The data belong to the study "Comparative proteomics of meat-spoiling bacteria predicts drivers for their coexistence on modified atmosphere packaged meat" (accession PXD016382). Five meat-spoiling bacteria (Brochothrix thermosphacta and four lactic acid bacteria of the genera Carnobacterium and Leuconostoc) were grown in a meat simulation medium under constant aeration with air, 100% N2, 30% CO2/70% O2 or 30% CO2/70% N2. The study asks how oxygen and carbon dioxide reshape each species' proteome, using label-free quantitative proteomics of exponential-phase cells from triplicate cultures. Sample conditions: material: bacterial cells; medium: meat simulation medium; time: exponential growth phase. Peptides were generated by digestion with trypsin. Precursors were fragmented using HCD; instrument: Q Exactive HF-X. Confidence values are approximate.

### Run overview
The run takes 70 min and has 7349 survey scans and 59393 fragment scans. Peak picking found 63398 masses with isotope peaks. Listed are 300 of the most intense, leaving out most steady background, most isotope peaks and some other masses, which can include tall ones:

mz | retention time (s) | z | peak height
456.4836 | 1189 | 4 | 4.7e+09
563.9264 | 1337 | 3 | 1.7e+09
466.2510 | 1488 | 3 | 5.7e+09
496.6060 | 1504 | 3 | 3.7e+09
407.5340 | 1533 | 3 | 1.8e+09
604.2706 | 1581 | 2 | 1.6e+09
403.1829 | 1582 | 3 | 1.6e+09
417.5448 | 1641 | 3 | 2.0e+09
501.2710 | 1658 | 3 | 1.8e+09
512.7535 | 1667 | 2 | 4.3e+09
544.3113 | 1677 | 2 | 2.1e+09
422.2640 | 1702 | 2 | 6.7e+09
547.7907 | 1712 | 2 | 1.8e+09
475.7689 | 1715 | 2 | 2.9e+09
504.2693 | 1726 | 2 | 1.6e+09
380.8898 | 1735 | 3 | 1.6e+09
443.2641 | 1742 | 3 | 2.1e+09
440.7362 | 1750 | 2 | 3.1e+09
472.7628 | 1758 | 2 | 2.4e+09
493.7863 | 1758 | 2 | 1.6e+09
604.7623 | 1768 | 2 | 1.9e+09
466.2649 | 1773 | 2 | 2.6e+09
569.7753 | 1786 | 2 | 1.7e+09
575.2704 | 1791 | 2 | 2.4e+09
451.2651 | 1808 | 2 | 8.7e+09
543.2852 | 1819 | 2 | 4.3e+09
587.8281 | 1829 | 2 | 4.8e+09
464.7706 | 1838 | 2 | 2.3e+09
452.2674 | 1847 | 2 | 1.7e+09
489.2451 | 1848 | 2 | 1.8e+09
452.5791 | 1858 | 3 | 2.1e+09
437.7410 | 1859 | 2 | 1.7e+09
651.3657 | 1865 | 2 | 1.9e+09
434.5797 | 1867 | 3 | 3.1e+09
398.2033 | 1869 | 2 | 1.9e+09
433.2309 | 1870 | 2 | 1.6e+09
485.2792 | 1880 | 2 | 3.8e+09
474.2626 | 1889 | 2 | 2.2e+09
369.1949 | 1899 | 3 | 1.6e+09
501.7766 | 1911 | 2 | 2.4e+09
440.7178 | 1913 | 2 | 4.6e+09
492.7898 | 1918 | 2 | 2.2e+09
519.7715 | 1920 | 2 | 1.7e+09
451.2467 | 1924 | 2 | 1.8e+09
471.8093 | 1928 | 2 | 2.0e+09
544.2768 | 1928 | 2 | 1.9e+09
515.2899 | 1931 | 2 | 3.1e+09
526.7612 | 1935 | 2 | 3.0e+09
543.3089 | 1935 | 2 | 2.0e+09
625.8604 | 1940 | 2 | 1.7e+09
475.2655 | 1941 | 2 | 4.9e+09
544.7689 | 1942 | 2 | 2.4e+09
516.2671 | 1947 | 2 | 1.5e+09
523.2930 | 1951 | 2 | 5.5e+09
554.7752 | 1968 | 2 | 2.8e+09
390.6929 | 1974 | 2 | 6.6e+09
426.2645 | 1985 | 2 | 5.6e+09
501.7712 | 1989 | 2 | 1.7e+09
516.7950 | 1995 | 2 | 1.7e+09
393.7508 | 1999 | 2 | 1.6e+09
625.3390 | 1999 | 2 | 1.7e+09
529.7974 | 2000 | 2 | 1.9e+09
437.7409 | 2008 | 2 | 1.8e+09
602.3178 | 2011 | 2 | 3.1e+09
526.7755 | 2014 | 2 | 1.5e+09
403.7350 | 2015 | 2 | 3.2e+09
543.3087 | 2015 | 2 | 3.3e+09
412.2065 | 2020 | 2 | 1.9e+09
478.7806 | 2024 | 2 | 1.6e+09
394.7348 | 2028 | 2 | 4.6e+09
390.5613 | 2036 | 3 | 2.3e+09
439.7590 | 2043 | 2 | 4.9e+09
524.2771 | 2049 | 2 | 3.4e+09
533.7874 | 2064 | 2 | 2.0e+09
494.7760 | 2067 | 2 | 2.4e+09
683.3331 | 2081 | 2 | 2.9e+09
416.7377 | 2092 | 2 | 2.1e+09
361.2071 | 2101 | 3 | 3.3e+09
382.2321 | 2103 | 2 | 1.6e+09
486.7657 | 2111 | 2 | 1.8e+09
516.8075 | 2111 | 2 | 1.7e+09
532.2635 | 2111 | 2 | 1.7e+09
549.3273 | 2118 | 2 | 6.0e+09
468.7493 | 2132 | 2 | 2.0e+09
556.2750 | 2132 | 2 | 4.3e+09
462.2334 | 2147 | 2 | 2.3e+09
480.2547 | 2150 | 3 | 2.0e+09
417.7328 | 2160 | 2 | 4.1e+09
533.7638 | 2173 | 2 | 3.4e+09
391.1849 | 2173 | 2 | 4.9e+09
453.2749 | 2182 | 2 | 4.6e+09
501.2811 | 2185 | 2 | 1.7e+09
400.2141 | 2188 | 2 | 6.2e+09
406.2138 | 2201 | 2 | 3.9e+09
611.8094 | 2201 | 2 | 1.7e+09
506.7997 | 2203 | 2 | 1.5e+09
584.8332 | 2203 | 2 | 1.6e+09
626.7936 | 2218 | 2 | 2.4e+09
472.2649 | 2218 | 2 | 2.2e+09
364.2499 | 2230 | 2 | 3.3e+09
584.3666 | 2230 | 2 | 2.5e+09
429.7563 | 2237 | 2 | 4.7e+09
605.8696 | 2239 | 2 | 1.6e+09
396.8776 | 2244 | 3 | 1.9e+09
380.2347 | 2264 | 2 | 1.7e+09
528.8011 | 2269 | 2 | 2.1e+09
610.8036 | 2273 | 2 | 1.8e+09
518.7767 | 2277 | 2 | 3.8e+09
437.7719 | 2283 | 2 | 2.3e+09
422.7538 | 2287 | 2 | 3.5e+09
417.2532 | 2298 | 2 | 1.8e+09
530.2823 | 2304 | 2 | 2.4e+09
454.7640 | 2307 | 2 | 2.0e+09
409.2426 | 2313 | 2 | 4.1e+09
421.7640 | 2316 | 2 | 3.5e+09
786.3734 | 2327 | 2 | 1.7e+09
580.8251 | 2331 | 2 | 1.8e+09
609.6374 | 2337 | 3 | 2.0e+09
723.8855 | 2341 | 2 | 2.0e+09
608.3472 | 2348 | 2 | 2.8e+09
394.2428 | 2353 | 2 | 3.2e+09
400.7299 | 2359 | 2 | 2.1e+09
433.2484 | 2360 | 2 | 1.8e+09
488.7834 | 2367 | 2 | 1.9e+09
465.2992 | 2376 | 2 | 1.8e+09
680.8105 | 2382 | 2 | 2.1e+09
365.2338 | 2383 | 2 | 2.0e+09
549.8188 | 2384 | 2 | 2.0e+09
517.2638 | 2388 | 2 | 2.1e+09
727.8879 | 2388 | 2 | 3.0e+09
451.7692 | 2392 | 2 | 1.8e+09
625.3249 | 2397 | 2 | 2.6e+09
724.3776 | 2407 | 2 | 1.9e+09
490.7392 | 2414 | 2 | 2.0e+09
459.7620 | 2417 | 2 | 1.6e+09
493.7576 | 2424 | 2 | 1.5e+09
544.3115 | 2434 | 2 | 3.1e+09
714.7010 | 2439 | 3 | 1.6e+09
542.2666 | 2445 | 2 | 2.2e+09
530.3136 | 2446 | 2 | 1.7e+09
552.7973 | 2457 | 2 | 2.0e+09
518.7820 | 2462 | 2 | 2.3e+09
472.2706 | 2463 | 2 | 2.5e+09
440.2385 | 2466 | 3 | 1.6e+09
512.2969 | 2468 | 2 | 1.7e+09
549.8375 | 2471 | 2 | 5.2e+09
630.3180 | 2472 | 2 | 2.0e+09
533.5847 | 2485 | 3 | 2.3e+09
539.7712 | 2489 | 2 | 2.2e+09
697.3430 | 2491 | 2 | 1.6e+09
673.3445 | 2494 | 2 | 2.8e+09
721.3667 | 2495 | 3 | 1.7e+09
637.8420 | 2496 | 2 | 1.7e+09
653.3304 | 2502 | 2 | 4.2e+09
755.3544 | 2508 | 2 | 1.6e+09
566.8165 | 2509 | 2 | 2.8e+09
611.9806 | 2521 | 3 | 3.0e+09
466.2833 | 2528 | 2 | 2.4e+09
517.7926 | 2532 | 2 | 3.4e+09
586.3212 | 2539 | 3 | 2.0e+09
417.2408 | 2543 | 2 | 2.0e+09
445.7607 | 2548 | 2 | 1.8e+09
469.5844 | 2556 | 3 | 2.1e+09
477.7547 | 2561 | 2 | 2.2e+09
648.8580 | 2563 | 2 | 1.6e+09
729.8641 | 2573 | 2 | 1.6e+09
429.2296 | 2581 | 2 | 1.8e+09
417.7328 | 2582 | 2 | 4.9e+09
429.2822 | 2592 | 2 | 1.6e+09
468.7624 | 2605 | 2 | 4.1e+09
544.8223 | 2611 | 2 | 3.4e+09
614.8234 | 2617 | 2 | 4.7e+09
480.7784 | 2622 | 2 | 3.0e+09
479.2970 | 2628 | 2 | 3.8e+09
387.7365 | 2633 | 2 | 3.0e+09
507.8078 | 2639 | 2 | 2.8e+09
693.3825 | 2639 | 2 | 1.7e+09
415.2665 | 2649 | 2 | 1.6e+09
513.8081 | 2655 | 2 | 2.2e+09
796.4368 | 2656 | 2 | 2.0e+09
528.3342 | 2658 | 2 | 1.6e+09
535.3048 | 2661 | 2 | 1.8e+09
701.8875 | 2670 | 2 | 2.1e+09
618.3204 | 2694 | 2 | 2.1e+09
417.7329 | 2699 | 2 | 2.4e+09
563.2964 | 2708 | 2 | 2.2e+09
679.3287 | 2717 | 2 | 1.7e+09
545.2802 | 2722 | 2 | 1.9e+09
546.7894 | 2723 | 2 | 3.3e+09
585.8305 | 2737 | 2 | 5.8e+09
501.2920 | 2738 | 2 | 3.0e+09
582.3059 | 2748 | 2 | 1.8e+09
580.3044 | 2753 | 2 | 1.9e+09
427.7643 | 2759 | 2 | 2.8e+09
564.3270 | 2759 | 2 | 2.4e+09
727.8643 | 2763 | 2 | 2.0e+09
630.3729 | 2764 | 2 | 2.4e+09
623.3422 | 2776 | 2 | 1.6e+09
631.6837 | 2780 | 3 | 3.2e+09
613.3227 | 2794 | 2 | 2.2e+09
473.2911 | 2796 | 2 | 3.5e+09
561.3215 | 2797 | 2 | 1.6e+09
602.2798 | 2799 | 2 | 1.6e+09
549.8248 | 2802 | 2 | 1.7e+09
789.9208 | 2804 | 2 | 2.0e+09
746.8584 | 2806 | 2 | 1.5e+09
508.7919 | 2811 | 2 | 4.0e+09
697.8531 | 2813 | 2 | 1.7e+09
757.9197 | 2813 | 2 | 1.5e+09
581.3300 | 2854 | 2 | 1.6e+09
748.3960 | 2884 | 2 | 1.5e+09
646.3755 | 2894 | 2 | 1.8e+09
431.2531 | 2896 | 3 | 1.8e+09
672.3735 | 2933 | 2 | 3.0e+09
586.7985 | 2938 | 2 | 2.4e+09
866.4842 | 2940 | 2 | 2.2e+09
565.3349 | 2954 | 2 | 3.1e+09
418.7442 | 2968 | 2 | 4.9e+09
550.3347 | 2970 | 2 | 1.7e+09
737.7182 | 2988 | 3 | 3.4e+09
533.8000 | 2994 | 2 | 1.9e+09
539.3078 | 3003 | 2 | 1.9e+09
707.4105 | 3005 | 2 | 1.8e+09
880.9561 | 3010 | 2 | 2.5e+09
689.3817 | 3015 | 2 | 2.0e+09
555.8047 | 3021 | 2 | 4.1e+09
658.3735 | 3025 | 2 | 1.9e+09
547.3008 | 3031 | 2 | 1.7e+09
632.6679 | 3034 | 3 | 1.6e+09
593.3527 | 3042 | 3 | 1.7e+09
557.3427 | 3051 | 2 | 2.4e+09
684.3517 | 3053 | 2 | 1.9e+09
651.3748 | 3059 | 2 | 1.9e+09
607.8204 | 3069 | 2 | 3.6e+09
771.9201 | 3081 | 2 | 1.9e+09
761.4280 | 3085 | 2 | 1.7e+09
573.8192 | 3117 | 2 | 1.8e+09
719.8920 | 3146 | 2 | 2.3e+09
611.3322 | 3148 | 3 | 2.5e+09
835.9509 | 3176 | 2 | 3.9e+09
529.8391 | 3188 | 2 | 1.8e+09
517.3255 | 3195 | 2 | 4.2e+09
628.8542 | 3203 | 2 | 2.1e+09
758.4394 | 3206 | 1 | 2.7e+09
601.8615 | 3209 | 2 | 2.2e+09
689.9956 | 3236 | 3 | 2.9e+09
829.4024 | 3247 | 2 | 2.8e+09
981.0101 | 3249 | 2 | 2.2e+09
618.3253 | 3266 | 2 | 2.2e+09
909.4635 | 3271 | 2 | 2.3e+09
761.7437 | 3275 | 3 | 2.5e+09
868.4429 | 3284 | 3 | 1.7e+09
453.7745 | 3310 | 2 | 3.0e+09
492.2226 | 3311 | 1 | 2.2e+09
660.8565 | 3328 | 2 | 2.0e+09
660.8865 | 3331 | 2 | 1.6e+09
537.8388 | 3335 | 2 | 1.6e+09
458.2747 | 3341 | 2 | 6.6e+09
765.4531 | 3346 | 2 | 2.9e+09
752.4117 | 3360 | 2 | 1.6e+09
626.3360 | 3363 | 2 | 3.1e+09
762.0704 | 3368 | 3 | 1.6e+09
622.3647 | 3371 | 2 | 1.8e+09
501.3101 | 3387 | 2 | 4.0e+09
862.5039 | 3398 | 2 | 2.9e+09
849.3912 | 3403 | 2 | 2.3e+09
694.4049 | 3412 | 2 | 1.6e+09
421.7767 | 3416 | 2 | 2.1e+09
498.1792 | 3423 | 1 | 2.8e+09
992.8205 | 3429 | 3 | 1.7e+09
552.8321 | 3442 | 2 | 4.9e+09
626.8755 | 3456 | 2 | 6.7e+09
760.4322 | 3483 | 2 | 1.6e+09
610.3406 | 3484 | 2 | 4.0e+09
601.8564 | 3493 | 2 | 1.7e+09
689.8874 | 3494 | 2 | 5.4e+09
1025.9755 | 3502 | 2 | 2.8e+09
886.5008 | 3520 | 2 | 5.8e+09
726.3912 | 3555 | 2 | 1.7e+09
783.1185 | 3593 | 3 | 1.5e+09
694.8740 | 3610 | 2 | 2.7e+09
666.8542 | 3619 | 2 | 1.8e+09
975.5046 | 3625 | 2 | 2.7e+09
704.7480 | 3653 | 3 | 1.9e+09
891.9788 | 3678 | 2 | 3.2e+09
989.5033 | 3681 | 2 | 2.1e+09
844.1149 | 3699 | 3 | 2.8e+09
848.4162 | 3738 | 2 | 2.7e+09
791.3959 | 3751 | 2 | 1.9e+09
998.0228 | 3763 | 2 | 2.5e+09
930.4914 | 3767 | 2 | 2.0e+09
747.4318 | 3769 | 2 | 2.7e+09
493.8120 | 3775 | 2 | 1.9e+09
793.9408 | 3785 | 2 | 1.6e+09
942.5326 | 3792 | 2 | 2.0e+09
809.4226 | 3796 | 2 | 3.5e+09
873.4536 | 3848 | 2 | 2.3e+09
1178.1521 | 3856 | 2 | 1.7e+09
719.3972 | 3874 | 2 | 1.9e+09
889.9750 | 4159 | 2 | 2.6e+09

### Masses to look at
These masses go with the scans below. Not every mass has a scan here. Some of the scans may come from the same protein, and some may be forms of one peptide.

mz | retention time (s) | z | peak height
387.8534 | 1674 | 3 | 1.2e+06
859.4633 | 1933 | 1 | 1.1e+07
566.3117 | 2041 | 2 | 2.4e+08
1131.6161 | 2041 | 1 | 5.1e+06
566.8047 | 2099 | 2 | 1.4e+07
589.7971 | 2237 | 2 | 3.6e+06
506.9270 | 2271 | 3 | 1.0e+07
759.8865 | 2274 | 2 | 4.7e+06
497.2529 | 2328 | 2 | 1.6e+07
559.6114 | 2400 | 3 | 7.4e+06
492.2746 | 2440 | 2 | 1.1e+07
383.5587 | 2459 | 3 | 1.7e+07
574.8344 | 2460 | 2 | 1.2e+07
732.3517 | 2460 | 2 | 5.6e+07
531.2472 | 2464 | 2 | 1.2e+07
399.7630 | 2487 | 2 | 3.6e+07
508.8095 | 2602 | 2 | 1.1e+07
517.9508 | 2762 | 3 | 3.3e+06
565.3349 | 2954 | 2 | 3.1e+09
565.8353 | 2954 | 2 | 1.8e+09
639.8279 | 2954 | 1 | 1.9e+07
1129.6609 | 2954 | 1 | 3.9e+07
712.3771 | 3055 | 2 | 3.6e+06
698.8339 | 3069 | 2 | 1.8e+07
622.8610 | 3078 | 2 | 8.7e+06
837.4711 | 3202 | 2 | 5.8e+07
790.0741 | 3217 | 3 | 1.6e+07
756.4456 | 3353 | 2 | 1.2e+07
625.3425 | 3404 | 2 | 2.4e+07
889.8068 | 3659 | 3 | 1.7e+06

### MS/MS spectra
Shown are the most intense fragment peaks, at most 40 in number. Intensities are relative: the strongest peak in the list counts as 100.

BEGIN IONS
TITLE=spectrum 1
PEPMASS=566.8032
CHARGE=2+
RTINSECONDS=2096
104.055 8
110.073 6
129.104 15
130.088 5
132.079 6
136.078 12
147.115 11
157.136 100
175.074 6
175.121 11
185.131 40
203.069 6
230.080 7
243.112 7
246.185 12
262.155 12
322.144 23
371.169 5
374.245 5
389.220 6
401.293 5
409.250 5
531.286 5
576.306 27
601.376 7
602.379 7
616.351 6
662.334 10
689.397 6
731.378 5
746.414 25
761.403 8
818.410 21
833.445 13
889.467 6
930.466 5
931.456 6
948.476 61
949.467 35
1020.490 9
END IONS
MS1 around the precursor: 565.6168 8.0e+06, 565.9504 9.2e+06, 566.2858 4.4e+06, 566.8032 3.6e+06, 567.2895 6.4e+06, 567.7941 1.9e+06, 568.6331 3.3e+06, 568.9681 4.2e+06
Interpreted peaks: 147.115 = y1 +K | 246.185 = y2 +V | 374.245 = y3 +Q | 576.306 = y5 +SD | 689.397 = y6 +I | 746.414 = y7 +G | 833.445 = y8 +S | 948.476 = y9 +N(+0.98) | 531.286 = y10++ +L | 185.131 = b2 +AL | 129.104 = y1-H2O | 130.088 = y1-NH3 | 930.466 = y9-H2O | 931.456 = y9-NH3 | 157.136 = a2 | 175.074 = int. N(+0.98)S-CO | 203.069 = int. N(+0.98)S
Peptide: ALN(+0.98)SGISDQVK - 99%
From: Glucose transporter (C122C_0842, A0A9Q3SZB7)

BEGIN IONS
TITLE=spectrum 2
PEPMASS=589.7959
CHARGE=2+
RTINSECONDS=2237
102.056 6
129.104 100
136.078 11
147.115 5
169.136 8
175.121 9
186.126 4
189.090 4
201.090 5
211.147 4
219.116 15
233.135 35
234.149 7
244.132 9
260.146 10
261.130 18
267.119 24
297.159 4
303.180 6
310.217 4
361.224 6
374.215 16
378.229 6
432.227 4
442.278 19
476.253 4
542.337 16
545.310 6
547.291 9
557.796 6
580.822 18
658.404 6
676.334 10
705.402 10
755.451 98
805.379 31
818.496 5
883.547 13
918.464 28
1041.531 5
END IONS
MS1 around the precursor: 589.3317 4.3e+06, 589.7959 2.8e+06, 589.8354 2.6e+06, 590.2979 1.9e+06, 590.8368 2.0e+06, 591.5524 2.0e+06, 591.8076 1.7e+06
Interpreted peaks: 175.121 = y1 +R | 361.224 = y3 +VS | 476.253 = y4 +D | 547.291 = y5 +A | 676.334 = y6 +E | 805.379 = y7 +E | 918.464 = y8 +I | 261.130 = b2 +M(+15.99)L | 374.215 = b3 +I | 310.217 = b3-CH4SO | 233.135 = a2 | 557.796 = precursor-CH4SO++ | 102.056 = imm E
Peptide: M(+15.99)LIEEADVSR - 99%
From: Putative pre-16S rRNA nuclease (ruvX, A0A9Q3SX50)

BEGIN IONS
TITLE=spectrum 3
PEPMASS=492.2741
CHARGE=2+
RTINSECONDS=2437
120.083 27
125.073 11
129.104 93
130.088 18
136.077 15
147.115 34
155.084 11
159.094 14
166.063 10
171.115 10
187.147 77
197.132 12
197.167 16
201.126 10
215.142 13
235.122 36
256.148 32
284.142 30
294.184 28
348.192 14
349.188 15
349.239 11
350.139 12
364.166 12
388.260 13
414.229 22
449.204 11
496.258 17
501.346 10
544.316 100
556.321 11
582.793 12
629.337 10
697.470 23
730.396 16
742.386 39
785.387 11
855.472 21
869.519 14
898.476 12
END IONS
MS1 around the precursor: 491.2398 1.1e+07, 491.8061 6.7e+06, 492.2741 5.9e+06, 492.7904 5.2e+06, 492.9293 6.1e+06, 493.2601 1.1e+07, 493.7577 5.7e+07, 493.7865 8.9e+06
Interpreted peaks: 147.115 = y1 +K | 348.192 = y3 +SN | 544.316 = y5 +PV | 730.396 = y6 +W | 414.229 = y7++ +P | 130.088 = y1-NH3 | 129.104 = a2 | 159.094 = imm W
Peptide: VGPWPVSNK - 99%
From: Uncharacterized protein (C122C_1299, A0ABP2B4V9)
Likely interfering peptide: IGDPVIIQK (2+), giving 171.115 = b2 | 388.260 = y3 | 501.346 = y4 | 697.470 = y6 | 869.519 = y8

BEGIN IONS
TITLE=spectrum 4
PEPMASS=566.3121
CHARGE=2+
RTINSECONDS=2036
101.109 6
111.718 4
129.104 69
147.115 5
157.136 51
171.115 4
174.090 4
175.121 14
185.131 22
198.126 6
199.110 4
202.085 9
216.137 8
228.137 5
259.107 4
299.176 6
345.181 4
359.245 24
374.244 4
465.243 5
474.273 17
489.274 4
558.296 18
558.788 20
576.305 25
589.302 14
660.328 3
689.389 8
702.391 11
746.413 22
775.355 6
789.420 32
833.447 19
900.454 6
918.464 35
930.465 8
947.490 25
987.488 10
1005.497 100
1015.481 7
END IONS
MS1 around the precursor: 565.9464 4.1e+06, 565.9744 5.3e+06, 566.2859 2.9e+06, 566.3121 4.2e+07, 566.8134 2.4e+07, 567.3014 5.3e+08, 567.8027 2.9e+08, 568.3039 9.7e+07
Relative to scan 1, the neutral mass is about 0.98 Da lighter. Shared peaks include scan 1's b2, y1, y3, y5, y6, y7 and y8. Moved by the same mass: that scan's y9 to 947.490.
Interpreted peaks: 147.115 = y1 +K | 374.244 = y3 +QV | 489.274 = y4 +D | 576.305 = y5 +S | 689.389 = y6 +I | 746.413 = y7 +G | 833.447 = y8 +S | 947.490 = y9 +N | 185.131 = b2 +AL | 299.176 = b3 +N | 129.104 = y1-H2O | 558.296 = y5-H2O | 930.465 = y9-NH3 | 465.243 = y9-H2O++ | 157.136 = a2 | 259.107 = int. NSG | 101.109 = imm K
Peptide: ALNSGISDQVK - 99%
From: Glucose transporter (C122C_0842, A0A9Q3SZB7)
Likely interfering peptide: KSESLDDALR (2+), giving 175.121 = y1 | 216.137 = b2 | 345.181 = b3 | 359.245 = y3 | 474.273 = y4 | 589.302 = y5 | 660.328 = b6 | 702.391 = y6 | 775.355 = b7 | 789.420 = y7 | 918.464 = y8 | 1005.497 = y9

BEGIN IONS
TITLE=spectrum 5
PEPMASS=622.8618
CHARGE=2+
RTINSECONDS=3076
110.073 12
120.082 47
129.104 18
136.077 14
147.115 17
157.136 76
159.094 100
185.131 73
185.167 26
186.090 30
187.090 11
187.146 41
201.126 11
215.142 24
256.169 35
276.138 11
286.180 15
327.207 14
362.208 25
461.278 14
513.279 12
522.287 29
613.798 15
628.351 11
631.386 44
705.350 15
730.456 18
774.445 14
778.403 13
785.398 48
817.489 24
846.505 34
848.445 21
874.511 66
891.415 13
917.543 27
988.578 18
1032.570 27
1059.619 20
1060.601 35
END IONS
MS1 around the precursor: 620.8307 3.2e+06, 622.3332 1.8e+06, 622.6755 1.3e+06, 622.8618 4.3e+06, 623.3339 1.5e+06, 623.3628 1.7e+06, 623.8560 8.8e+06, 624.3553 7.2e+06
Interpreted peaks: 147.115 = y1 +K | 362.208 = y3 +NT | 461.278 = y4 +V | 631.386 = y6 +GL | 730.456 = y7 +V | 817.489 = y8 +S | 874.511 = y9 +G | 1060.601 = y10 +W | 185.131 = b2 +LA | 129.104 = y1-H2O | 522.287 = y10-NH3++ | 157.136 = a2 | 327.207 = int. LVN | 159.094 = imm W
Peptide: LAWGSVGLVNTK - 99%
From: Glucose transporter (C122C_0842, A0A9Q3SZB7)

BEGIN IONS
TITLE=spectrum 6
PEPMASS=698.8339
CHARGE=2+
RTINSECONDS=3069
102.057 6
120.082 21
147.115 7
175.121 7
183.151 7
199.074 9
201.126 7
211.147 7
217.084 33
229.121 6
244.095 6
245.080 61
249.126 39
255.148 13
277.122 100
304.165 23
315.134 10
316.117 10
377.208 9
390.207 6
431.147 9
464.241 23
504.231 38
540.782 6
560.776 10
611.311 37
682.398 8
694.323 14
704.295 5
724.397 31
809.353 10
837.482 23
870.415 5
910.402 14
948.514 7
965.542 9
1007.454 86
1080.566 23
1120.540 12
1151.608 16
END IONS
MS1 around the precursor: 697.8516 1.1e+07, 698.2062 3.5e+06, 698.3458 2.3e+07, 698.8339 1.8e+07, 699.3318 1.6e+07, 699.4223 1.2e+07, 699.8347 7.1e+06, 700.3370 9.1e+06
Interpreted peaks: 175.121 = y1 +R | 304.165 = y2 +E | 694.323 = y5 +FQD | 809.353 = y6 +D | 910.402 = y7 +T | 1007.454 = y8 +P | 504.231 = y8++ | 1120.540 = y9 +L | 560.776 = y9++ | 277.122 = b2 +FE | 390.207 = b3 +L | 249.126 = a2 | 183.151 = int. LP-CO | 199.074 = int. TD-H2O | 211.147 = int. LP | 217.084 = int. TD | 244.095 = int. QD | 245.080 = int. DE | 704.295 = int. PTDFQD | 102.057 = imm E | 120.082 = imm F
Peptide: FELPTDFQDER - 99%
From: Putative pre-16S rRNA nuclease (ruvX, A0A9Q3SX50)

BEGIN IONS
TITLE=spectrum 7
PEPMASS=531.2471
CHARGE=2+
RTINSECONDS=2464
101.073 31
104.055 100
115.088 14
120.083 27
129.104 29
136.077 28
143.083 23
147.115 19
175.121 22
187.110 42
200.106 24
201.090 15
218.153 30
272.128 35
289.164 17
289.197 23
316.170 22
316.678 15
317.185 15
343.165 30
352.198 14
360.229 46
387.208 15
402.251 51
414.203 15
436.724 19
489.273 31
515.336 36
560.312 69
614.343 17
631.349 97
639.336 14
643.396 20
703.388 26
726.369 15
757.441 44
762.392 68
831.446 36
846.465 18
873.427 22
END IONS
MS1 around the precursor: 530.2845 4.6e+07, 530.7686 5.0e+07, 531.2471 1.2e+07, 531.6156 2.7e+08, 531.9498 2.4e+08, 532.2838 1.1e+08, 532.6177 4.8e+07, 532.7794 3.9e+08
Interpreted peaks: 175.121 = y1 +R | 639.336 = y5 | 726.369 = y6 +S | 104.055 = imm M | 136.077 = imm Y
Peptide: GDYSGYMIR - 60%
From: Uncharacterized protein (C122C_1299, A0ABP2B4V9), if the peptide is right

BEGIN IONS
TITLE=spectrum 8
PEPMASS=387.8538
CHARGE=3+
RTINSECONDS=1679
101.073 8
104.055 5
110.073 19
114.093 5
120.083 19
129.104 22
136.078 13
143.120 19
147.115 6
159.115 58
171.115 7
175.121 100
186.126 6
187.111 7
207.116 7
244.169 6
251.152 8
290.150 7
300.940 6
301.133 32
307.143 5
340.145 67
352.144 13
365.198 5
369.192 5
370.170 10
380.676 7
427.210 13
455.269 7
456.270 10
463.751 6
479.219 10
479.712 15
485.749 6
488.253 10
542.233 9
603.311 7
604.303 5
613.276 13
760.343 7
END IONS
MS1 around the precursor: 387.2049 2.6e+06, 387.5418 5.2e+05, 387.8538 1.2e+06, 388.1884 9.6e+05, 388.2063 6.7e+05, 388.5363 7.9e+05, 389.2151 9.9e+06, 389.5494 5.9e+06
Interpreted peaks: 175.121 = y1 +R | 290.150 = y2 +D | 427.210 = y3 +H | 542.233 = y4 +D | 613.276 = y5 +A | 307.143 = y5++ | 760.343 = y6 +F | 380.676 = y6++ | 187.111 = b2 +SV | 479.219 = y8-H2O++ | 479.712 = y8-NH3++ | 159.115 = a2 | 101.073 = imm Q | 110.073 = imm H | 120.083 = imm F
Peptide: SVQSFADHDR - 75%

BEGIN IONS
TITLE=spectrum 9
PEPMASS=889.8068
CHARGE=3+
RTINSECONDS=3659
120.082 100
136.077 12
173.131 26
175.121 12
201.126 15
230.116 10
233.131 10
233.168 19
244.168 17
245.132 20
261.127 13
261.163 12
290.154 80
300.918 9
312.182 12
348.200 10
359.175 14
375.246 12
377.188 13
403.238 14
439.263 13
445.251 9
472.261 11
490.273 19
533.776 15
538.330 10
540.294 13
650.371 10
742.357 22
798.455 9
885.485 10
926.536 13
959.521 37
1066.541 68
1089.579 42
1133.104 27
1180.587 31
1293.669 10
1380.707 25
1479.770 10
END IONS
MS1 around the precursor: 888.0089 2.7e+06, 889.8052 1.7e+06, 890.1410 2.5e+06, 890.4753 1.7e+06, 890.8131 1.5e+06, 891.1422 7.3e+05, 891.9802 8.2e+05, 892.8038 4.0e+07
Interpreted peaks: 175.121 = y1 +R | 312.182 = y2 +H | 540.294 = y4 +VE | 742.357 = y6 +SD | 1066.541 = y9 +PNI | 533.776 = y9++ | 1180.587 = y10 +N | 1293.669 = y11 +L | 1380.707 = y12 +S | 1479.770 = y13 +V | 959.521 = y17++ | 1089.579 = y19++ +PY | 1133.104 = y20++ +S | 290.154 = b3 +AAF | 403.238 = b4 +L | 490.273 = b5 +S | 472.261 = b5-H2O | 375.246 = a4 | 173.131 = int. LS-CO | 201.126 = int. LS | 233.131 = int. PY-CO | 233.168 = int. FL-CO | 261.127 = int. PY | 261.163 = int. FL | 439.263 = int. PVLE | 445.251 = int. FLSP | 538.330 = int. PVLEV | 120.082 = imm F | 136.077 = imm Y
Peptide: AAFLSPYPVLEVSLNPNISDVEHR - 99%
From: Uncharacterized protein (C122C_1299, A0ABP2B4V9)

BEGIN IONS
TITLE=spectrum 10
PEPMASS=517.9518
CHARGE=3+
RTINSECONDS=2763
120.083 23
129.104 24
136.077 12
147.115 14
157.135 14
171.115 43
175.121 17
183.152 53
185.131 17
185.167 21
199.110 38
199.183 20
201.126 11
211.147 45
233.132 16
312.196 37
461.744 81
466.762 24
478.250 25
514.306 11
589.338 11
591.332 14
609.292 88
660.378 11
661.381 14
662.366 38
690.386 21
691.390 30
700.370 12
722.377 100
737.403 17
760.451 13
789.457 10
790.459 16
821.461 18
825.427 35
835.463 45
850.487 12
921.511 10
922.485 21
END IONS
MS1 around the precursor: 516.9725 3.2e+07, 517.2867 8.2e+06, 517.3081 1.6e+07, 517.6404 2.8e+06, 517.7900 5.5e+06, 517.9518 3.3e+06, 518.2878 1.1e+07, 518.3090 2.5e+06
Interpreted peaks: 175.121 = y1 +R | 514.306 = y4 +ELP | 700.370 = y6 +GE | 120.083 = imm F | 136.077 = imm Y
Peptide: KYQLAFTGEELPR - 90%
From: ABC transporter ATP-binding protein (C122C_1717, A0A9Q3SYI1)

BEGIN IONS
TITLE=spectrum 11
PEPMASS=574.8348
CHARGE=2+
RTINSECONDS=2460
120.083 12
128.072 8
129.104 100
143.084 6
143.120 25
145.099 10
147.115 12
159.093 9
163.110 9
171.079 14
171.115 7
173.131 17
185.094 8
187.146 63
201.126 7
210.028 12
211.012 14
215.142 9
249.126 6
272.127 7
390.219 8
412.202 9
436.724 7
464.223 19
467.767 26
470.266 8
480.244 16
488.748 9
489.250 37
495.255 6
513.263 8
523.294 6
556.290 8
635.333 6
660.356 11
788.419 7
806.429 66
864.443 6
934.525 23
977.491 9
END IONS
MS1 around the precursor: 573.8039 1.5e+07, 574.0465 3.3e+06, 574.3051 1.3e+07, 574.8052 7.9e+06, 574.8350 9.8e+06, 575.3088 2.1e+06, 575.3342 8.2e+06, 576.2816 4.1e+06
Interpreted peaks: 147.115 = y1 +K | 523.294 = y4 +QTF | 806.429 = y6 +PW | 934.525 = y7 +K | 467.767 = y7++ | 215.142 = b2 +TL | 129.104 = y1-H2O | 788.419 = y6-H2O | 187.146 = a2 | 412.202 = int. PWQ | 120.083 = imm F | 159.093 = imm W
Peptide: TLKPWQTFK - 99%
From: Uncharacterized protein (C122C_1299, A0ABP2B4V9)

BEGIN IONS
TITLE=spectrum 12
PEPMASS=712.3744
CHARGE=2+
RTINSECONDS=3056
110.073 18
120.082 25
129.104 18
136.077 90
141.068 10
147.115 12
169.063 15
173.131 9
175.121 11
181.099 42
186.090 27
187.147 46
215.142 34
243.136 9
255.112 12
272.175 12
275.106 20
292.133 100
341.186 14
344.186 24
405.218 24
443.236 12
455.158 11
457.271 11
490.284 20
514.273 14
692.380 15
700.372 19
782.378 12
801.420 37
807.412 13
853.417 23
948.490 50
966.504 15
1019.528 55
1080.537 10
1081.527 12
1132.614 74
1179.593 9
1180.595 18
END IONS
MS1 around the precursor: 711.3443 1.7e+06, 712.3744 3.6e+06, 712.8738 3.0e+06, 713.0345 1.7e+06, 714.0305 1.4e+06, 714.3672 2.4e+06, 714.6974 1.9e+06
Interpreted peaks: 175.121 = y1 +R | 272.175 = y2 +P | 700.372 = y6 | 801.420 = y7 +T | 948.490 = y8 +F | 1019.528 = y9 +A | 1132.614 = y10 +L | 292.133 = b2 +YQ | 405.218 = b3 +L | 275.106 = b2-NH3 | 243.136 = int. EL | 120.082 = imm F | 136.077 = imm Y
Peptide: YQLAFTGEELPR - 99%
From: ABC transporter ATP-binding protein (C122C_1717, A0A9Q3SYI1)
Likely interfering peptide: TIELIASENFASK (2+), giving 147.115 = y1 | 215.142 = b2 | 344.186 = b3 | 457.271 = b4 | 782.378 = y7 | 853.417 = y8 | 966.504 = y9

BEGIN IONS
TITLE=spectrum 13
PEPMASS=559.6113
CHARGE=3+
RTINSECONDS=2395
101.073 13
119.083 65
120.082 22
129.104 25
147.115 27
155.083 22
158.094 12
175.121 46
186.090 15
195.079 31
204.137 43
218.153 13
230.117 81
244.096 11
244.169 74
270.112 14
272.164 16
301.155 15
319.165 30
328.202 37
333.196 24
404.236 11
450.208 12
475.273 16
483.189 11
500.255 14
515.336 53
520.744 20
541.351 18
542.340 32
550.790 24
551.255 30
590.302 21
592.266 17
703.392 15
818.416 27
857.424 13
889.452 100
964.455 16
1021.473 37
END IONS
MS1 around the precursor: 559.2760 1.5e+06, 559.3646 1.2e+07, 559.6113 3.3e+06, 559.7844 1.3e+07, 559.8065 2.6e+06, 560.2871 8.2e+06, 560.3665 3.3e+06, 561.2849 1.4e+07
Interpreted peaks: 147.115 = y1 +K | 204.137 = y2 +G | 592.266 = y6 | 230.117 = y5-H2O++ | 120.082 = imm F
Peptide: AHNLETSAFIDGDTGK with an M+1 precursor - 30%
From: Uncharacterized protein (C122C_1299, A0ABP2B4V9), if the peptide is right

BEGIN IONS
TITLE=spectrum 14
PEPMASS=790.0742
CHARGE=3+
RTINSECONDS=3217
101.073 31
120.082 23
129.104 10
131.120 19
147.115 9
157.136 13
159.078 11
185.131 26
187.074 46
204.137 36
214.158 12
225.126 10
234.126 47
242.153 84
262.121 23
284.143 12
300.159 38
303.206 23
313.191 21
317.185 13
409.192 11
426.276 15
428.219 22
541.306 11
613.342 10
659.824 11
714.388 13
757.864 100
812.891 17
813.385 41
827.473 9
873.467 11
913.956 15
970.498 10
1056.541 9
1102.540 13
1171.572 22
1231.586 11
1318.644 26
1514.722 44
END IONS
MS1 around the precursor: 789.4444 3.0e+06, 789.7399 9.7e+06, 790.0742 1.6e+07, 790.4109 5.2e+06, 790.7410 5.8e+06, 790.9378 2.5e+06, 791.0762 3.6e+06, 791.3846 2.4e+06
Interpreted peaks: 147.115 = y1 +K | 204.137 = y2 +G | 303.206 = y3 +V | 873.467 = y8 | 1102.540 = y10 +ND | 1231.586 = y11 +E | 1514.722 = y13 +PW | 757.864 = y13++ | 913.956 = y16++ +ALQ | 970.498 = y17++ +I | 187.074 = b2 +GE | 300.159 = b3 +L | 428.219 = b4 +Q | 541.306 = b5 +I | 129.104 = y1-H2O | 812.891 = y14-H2O++ | 813.385 = y14-NH3++ | 159.078 = a2 | 157.136 = int. IA-CO | 185.131 = int. IA | 214.158 = int. LQ-CO | 242.153 = int. LQ | 284.143 = int. PW | 313.191 = int. QIA | 426.276 = int. LQIA | 101.073 = imm Q
Peptide: GELQIALQPWENDGHYNVVGK with an M+1 precursor - 99%
From: Uncharacterized protein (C122C_1299, A0ABP2B4V9)

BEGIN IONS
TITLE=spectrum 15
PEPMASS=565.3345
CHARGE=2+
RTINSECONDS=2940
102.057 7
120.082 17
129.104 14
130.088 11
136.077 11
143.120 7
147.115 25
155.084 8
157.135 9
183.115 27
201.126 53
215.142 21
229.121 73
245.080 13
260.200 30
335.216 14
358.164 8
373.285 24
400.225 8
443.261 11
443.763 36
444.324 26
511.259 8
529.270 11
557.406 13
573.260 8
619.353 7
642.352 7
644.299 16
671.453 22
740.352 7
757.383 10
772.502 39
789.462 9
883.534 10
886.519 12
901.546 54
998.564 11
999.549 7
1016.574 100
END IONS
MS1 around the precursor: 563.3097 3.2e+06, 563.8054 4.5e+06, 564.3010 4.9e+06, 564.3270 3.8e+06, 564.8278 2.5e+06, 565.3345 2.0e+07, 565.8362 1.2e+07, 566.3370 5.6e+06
Interpreted peaks: 147.115 = y1 +K | 260.200 = y2 +L | 373.285 = y3 +I | 444.324 = y4 +A | 557.406 = y5 +L | 671.453 = y6 +N | 772.502 = y7 +T | 901.546 = y8 +E | 1016.574 = y9 +D | 229.121 = b2 +ID | 358.164 = b3 +E | 573.260 = b5 +TN | 757.383 = b7 +LA | 129.104 = y1-H2O | 130.088 = y1-NH3 | 883.534 = y8-H2O | 998.564 = y9-H2O | 999.549 = y9-NH3 | 740.352 = b7-NH3 | 201.126 = a2 | 245.080 = int. DE | 400.225 = int. TNLA | 102.057 = imm E
Peptide: IDETNLAILK - 99%
From: Uncharacterized protein (C122C_1299, A0ABP2B4V9)

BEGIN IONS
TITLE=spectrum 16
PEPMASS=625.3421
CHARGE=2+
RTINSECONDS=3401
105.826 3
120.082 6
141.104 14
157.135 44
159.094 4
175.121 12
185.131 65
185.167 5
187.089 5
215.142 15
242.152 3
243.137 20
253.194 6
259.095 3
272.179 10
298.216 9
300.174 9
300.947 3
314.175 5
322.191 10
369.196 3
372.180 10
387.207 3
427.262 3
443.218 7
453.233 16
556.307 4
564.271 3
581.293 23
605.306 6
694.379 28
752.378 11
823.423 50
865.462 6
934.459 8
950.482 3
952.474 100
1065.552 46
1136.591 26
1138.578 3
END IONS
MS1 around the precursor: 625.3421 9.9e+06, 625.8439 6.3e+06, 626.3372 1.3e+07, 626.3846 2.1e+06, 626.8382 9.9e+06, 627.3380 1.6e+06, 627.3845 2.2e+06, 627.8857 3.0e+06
Interpreted peaks: 175.121 = y1 +R | 322.191 = y2 +F | 453.233 = y3 +M | 581.293 = y4 +Q | 694.379 = y5 +L | 823.423 = y6 +E | 952.474 = y7 +E | 1065.552 = y8 +I | 1136.591 = y9 +A | 185.131 = b2 +IA | 298.216 = b3 +I | 427.262 = b4 +E | 556.307 = b5 +E | 564.271 = y4-NH3 | 934.459 = y7-H2O | 157.135 = a2 | 215.142 = int. IE-CO | 242.152 = int. LQ | 243.137 = int. IE | 259.095 = int. EE | 314.175 = int. AIE | 372.180 = int. IEE | 443.218 = int. AIEE | 120.082 = imm F
Peptide: IAIEELQMFR - 99%
From: Uncharacterized protein (C122C_1299, A0ABP2B4V9)
Likely interfering peptide: LWSLFNTTNR (2+), giving 300.174 = b2 | 387.207 = b3 | 605.306 = y5 | 752.378 = y6 | 865.462 = y7 | 1138.578 = y9

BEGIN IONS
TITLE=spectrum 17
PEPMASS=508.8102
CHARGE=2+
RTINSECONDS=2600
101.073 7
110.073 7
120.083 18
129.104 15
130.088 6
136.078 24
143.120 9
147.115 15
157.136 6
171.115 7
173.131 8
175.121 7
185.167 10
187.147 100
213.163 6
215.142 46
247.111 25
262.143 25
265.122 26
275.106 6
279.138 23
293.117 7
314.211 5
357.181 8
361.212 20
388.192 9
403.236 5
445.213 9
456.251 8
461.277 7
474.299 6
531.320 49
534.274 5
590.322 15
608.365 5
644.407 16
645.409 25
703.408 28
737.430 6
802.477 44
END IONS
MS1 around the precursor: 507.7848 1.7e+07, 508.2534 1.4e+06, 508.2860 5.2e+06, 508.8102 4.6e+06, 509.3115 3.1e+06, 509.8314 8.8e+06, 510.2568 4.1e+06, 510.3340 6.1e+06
Interpreted peaks: 147.115 = y1 +K | 461.277 = y4 +NIS | 590.322 = y5 +E | 703.408 = y6 +I | 802.477 = y7 +V | 215.142 = b2 +TL | 314.211 = b3 +V | 129.104 = y1-H2O | 130.088 = y1-NH3 | 187.147 = a2 | 357.181 = int. IEN | 456.251 = int. VIEN
Peptide: TLVIENISK - 99%
From: ABC transporter ATP-binding protein (C122C_1717, A0A9Q3SYI1)

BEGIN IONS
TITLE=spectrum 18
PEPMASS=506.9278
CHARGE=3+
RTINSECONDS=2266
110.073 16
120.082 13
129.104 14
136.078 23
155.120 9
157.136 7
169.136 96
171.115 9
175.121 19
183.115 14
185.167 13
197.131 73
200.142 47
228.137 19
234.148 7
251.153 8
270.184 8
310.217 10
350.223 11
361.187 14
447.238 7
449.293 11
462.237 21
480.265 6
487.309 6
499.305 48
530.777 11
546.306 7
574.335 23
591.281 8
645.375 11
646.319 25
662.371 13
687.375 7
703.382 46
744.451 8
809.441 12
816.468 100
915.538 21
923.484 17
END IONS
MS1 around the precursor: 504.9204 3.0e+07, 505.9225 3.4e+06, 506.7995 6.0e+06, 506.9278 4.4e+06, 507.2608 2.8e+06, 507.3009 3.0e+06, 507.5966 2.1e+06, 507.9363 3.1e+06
Interpreted peaks: 175.121 = y1 +R | 499.305 = y4 +PQV | 662.371 = y5 +Y | 809.441 = y6 +F | 923.484 = y7 +N | 530.777 = y8++ +H | 646.319 = y11++ +SGS | 228.137 = b2 +NL | 200.142 = a2 | 110.073 = imm H | 120.082 = imm F | 136.078 = imm Y
Peptide: NLSGSHNFYPQVR - 99%
From: Uncharacterized protein (C122C_1299, A0ABP2B4V9)
Likely interfering peptide: PVIESAIQR (2+), giving 197.131 = b2 | 310.217 = b3 | 487.309 = y4 | 574.335 = y5 | 703.382 = y6 | 816.468 = y7 | 915.538 = y8

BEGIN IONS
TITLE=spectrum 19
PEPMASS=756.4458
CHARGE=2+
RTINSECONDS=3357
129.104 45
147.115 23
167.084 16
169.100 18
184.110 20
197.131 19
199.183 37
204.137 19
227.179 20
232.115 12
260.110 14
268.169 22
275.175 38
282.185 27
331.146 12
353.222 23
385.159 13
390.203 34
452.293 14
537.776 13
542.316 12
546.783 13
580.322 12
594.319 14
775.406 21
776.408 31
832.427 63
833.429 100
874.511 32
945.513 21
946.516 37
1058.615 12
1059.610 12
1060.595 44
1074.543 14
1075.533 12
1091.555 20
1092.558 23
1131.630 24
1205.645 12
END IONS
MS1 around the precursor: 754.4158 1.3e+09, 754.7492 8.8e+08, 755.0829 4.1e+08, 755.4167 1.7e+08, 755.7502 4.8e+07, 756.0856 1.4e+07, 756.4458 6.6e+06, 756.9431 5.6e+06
Relative to scan 5, this peptide measures about 267.17 Da heavier. The peaks in common include scan 5's y1, y9 and y10. Shifted by that mass: scan 5's b2 to 452.293 (b5 here).
Interpreted peaks: 147.115 = y1 +K | 874.511 = y9 | 1060.595 = y10 +W | 1131.630 = y11 +A | 197.131 = b2 +VP | 268.169 = b3 +A | 452.293 = b5 +LA | 129.104 = y1-H2O
Peptide: VPALAWGSVGLVNTK - 90%
From: Glucose transporter (C122C_0842, A0A9Q3SZB7)

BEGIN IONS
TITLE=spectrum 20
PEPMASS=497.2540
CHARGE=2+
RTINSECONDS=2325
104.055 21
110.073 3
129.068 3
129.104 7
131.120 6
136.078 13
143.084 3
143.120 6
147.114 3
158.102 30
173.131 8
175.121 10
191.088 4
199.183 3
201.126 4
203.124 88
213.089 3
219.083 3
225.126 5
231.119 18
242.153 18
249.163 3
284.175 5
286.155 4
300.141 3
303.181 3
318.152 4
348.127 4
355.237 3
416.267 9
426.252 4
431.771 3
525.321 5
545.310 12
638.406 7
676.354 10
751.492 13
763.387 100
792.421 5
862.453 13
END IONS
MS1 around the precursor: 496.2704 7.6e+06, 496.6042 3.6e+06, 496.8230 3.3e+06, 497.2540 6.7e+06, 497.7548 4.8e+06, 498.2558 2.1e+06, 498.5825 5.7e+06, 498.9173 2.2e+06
Interpreted peaks: 175.121 = y1 +R | 303.181 = y2 +Q | 416.267 = y3 +I | 545.310 = y4 +E | 676.354 = y5 +M | 763.387 = y6 +S | 862.453 = y7 +V | 231.119 = b2 +MV | 318.152 = b3 +S | 286.155 = y2-NH3 | 300.141 = b3-H2O | 203.124 = a2 | 191.088 = int. SM-CO | 219.083 = int. SM | 242.153 = int. IQ | 348.127 = int. SME | 104.055 = imm M
Peptide: MVSMEIQR - 99%
From: Uncharacterized protein (C122C_1299, A0ABP2B4V9)

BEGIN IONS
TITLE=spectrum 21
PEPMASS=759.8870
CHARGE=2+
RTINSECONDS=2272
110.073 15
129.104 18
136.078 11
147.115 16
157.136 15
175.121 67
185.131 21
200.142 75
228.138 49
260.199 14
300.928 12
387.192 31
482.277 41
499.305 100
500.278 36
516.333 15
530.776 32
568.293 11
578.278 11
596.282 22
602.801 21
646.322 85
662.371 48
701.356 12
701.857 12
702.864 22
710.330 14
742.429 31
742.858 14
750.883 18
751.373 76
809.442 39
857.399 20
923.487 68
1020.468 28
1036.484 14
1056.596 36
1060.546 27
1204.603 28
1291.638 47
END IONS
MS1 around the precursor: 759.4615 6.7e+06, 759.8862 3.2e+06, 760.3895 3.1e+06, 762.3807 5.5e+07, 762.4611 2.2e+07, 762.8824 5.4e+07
The same neutral mass as scan 18, at another charge and at about the same time. Shared peaks include scan 18's b2, y1, y4, y5, y6, y7, y8++ and y11++.
Interpreted peaks: 175.121 = y1 +R | 499.305 = y4 +PQV | 662.371 = y5 +Y | 809.442 = y6 +F | 923.487 = y7 +N | 1060.546 = y8 +H | 530.776 = y8++ | 1204.603 = y10 +GS | 602.801 = y10++ | 1291.638 = y11 +S | 646.322 = y11++ | 702.864 = y12++ +L | 228.138 = b2 +NL | 596.282 = b6 | 710.330 = b7 +N | 857.399 = b8 +F | 1020.468 = b9 +Y | 482.277 = y4-NH3 | 578.278 = b6-H2O | 200.142 = a2 | 568.293 = a6 | 750.883 = precursor-H2O++ | 751.373 = precursor-NH3++ | 110.073 = imm H | 136.078 = imm Y
Peptide: NLSGSHNFYPQVR - 99%
From: Uncharacterized protein (C122C_1299, A0ABP2B4V9)

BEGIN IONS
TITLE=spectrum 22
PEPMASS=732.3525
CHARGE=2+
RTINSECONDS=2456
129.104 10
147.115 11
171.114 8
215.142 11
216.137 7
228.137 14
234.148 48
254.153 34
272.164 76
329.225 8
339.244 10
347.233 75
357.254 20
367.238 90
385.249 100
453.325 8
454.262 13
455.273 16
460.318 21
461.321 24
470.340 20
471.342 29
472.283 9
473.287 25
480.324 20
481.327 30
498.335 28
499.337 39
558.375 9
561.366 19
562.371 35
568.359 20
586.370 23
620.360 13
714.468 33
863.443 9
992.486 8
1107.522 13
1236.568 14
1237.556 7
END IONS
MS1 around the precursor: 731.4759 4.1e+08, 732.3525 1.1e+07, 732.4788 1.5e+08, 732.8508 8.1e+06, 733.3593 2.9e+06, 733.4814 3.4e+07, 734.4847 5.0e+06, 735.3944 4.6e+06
Interpreted peaks: 473.287 = y4 | 620.360 = y5 +F | 863.443 = y7 +NE | 992.486 = y8 +E | 1107.522 = y9 +D | 1236.568 = y10 +E | 228.137 = b2 +IN
Peptide: INEDENEFGLQR - 90%
From: Putative pre-16S rRNA nuclease (ruvX, A0A9Q3SX50)

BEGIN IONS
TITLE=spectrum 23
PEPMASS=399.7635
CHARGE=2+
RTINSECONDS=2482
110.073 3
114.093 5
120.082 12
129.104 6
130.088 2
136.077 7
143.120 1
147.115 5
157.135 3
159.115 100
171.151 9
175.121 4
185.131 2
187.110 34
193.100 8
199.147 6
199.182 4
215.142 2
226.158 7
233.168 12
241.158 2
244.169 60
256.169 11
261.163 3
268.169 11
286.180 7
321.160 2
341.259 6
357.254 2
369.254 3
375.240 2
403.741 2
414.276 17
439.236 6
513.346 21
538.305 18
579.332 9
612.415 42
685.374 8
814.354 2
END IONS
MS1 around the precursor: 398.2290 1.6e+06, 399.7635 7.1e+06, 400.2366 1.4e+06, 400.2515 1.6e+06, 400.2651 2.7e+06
Interpreted peaks: 147.115 = y1 +K | 244.169 = y2 +P | 357.254 = y3 +L | 414.276 = y4 +G | 513.346 = y5 +V | 612.415 = y6 +V | 187.110 = b2 +SV | 286.180 = b3 +V | 129.104 = y1-H2O | 130.088 = y1-NH3 | 226.158 = y2-H2O | 268.169 = b3-H2O | 159.115 = a2 | 171.151 = int. VV-CO | 199.147 = int. VV | 256.169 = int. VVG | 369.254 = int. VVGL
Peptide: SVVVGLPK - 99%
From: Putative pre-16S rRNA nuclease (ruvX, A0A9Q3SX50)

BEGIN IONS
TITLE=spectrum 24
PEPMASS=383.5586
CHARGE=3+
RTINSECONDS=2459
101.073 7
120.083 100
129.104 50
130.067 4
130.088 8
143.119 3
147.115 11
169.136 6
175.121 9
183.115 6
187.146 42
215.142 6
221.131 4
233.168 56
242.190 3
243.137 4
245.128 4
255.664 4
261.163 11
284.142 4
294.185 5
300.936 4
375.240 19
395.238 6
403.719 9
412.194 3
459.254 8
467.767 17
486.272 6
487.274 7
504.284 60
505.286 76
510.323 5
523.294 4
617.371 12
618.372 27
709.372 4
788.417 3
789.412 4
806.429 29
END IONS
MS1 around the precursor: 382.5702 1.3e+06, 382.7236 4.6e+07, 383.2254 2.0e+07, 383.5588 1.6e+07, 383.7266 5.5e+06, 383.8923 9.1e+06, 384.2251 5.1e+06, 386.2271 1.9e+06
The same neutral mass as scan 11, in a different charge state and at about the same time. Shared peaks include scan 11's b2, y1, y4, y6 and y7++.
Interpreted peaks: 147.115 = y1 +K | 294.185 = y2 +F | 395.238 = y3 +T | 523.294 = y4 +Q | 709.372 = y5 +W | 806.429 = y6 +P | 403.719 = y6++ | 467.767 = y7++ +K | 215.142 = b2 +TL | 129.104 = y1-H2O | 130.088 = y1-NH3 | 505.286 = y4-H2O | 788.417 = y6-H2O | 459.254 = y7-NH3++ | 187.146 = a2 | 242.190 = int. LK | 284.142 = int. PW | 101.073 = imm Q | 120.083 = imm F
Peptide: TLKPWQTFK - 99%
From: Uncharacterized protein (C122C_1299, A0ABP2B4V9)

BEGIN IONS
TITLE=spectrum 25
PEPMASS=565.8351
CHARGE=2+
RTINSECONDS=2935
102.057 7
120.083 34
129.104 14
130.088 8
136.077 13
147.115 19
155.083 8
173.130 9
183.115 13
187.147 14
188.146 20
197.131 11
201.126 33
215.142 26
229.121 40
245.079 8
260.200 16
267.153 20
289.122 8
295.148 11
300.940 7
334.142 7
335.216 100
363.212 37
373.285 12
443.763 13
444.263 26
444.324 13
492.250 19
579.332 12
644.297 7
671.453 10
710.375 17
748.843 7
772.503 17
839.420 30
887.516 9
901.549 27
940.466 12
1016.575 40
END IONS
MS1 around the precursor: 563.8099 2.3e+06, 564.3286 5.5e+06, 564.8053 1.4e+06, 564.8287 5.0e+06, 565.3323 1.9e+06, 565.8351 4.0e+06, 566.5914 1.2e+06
Interpreted peaks: 147.115 = y1 +K | 260.200 = y2 +L | 373.285 = y3 +I | 444.324 = y4 +A | 671.453 = y6 +NL | 772.503 = y7 +T | 901.549 = y8 +E | 1016.575 = y9 +D | 229.121 = b2 +ID | 129.104 = y1-H2O | 130.088 = y1-NH3 | 201.126 = a2 | 102.057 = imm E
Peptide: IDETNLAILK with an M+1 precursor - 99%
From: Uncharacterized protein (C122C_1299, A0ABP2B4V9)

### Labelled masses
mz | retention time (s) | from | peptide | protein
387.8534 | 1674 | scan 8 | SVQSFADHDR (uncertain) | -
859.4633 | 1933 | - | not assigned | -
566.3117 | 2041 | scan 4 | ALNSGISDQVK | Glucose transporter (A0A9Q3SZB7)
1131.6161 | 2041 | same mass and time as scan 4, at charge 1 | ALNSGISDQVK | Glucose transporter (A0A9Q3SZB7)
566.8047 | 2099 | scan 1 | ALN(+0.98)SGISDQVK | Glucose transporter (A0A9Q3SZB7)
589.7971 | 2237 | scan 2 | M(+15.99)LIEEADVSR | ruvX
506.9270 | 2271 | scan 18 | NLSGSHNFYPQVR | Uncharacterized protein (A0ABP2B4V9)
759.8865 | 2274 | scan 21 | NLSGSHNFYPQVR | Uncharacterized protein (A0ABP2B4V9)
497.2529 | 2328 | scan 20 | MVSMEIQR | Uncharacterized protein (A0ABP2B4V9)
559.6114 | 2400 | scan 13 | AHNLETSAFIDGDTGK with an M+1 precursor (only a guess) | Uncharacterized protein (A0ABP2B4V9), if the peptide is right
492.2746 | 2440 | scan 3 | VGPWPVSNK | Uncharacterized protein (A0ABP2B4V9)
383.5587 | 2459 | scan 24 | TLKPWQTFK | Uncharacterized protein (A0ABP2B4V9)
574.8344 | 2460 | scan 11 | TLKPWQTFK | Uncharacterized protein (A0ABP2B4V9)
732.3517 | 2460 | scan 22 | INEDENEFGLQR | ruvX
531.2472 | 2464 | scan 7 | GDYSGYMIR (uncertain) | Uncharacterized protein (A0ABP2B4V9), if the peptide is right
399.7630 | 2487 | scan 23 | SVVVGLPK | ruvX
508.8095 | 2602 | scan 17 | TLVIENISK | ABC transporter ATP-binding protein (A0A9Q3SYI1)
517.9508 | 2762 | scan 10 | KYQLAFTGEELPR | ABC transporter ATP-binding protein (A0A9Q3SYI1)
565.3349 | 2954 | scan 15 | IDETNLAILK | Uncharacterized protein (A0ABP2B4V9)
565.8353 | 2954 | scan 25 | IDETNLAILK with an M+1 precursor | Uncharacterized protein (A0ABP2B4V9)
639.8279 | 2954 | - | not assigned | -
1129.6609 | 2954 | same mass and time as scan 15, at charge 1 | IDETNLAILK | Uncharacterized protein (A0ABP2B4V9)
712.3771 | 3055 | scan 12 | YQLAFTGEELPR | ABC transporter ATP-binding protein (A0A9Q3SYI1)
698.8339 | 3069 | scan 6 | FELPTDFQDER | ruvX
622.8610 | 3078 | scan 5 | LAWGSVGLVNTK | Glucose transporter (A0A9Q3SZB7)
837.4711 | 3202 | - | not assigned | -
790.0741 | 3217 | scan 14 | GELQIALQPWENDGHYNVVGK with an M+1 precursor | Uncharacterized protein (A0ABP2B4V9)
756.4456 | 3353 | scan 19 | VPALAWGSVGLVNTK | Glucose transporter (A0A9Q3SZB7)
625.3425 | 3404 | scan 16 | IAIEELQMFR | Uncharacterized protein (A0ABP2B4V9)
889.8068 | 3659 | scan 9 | AAFLSPYPVLEVSLNPNISDVEHR | Uncharacterized protein (A0ABP2B4V9)

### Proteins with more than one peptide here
- Scans 1, 4, 5 and 19: 3 peptides of Glucose transporter (C122C_0842, A0A9Q3SZB7). These scans cover residues 10-24 and 145-155 of its 320 residues.
- Scans 2, 6, 22 and 23: 4 peptides of Putative pre-16S rRNA nuclease (ruvX, A0A9Q3SX50). These scans cover residues 33-44, 56-63, 87-97 and 106-115 of its 143 residues.
- Scans 3, 9, 11, 14, 15, 16, 18, 20, 21, 24 and 25: 8 peptides of Uncharacterized protein (C122C_1299, A0ABP2B4V9). These scans cover residues 11-23, 56-72, 109-142 and 189-228 of its 232 residues. Scans 7 and 13 may belong here too.
- Scans 10, 12 and 17: 3 peptides of ABC transporter ATP-binding protein (C122C_1717, A0A9Q3SYI1). These scans cover residues 2-10 and 220-232 of its 301 residues.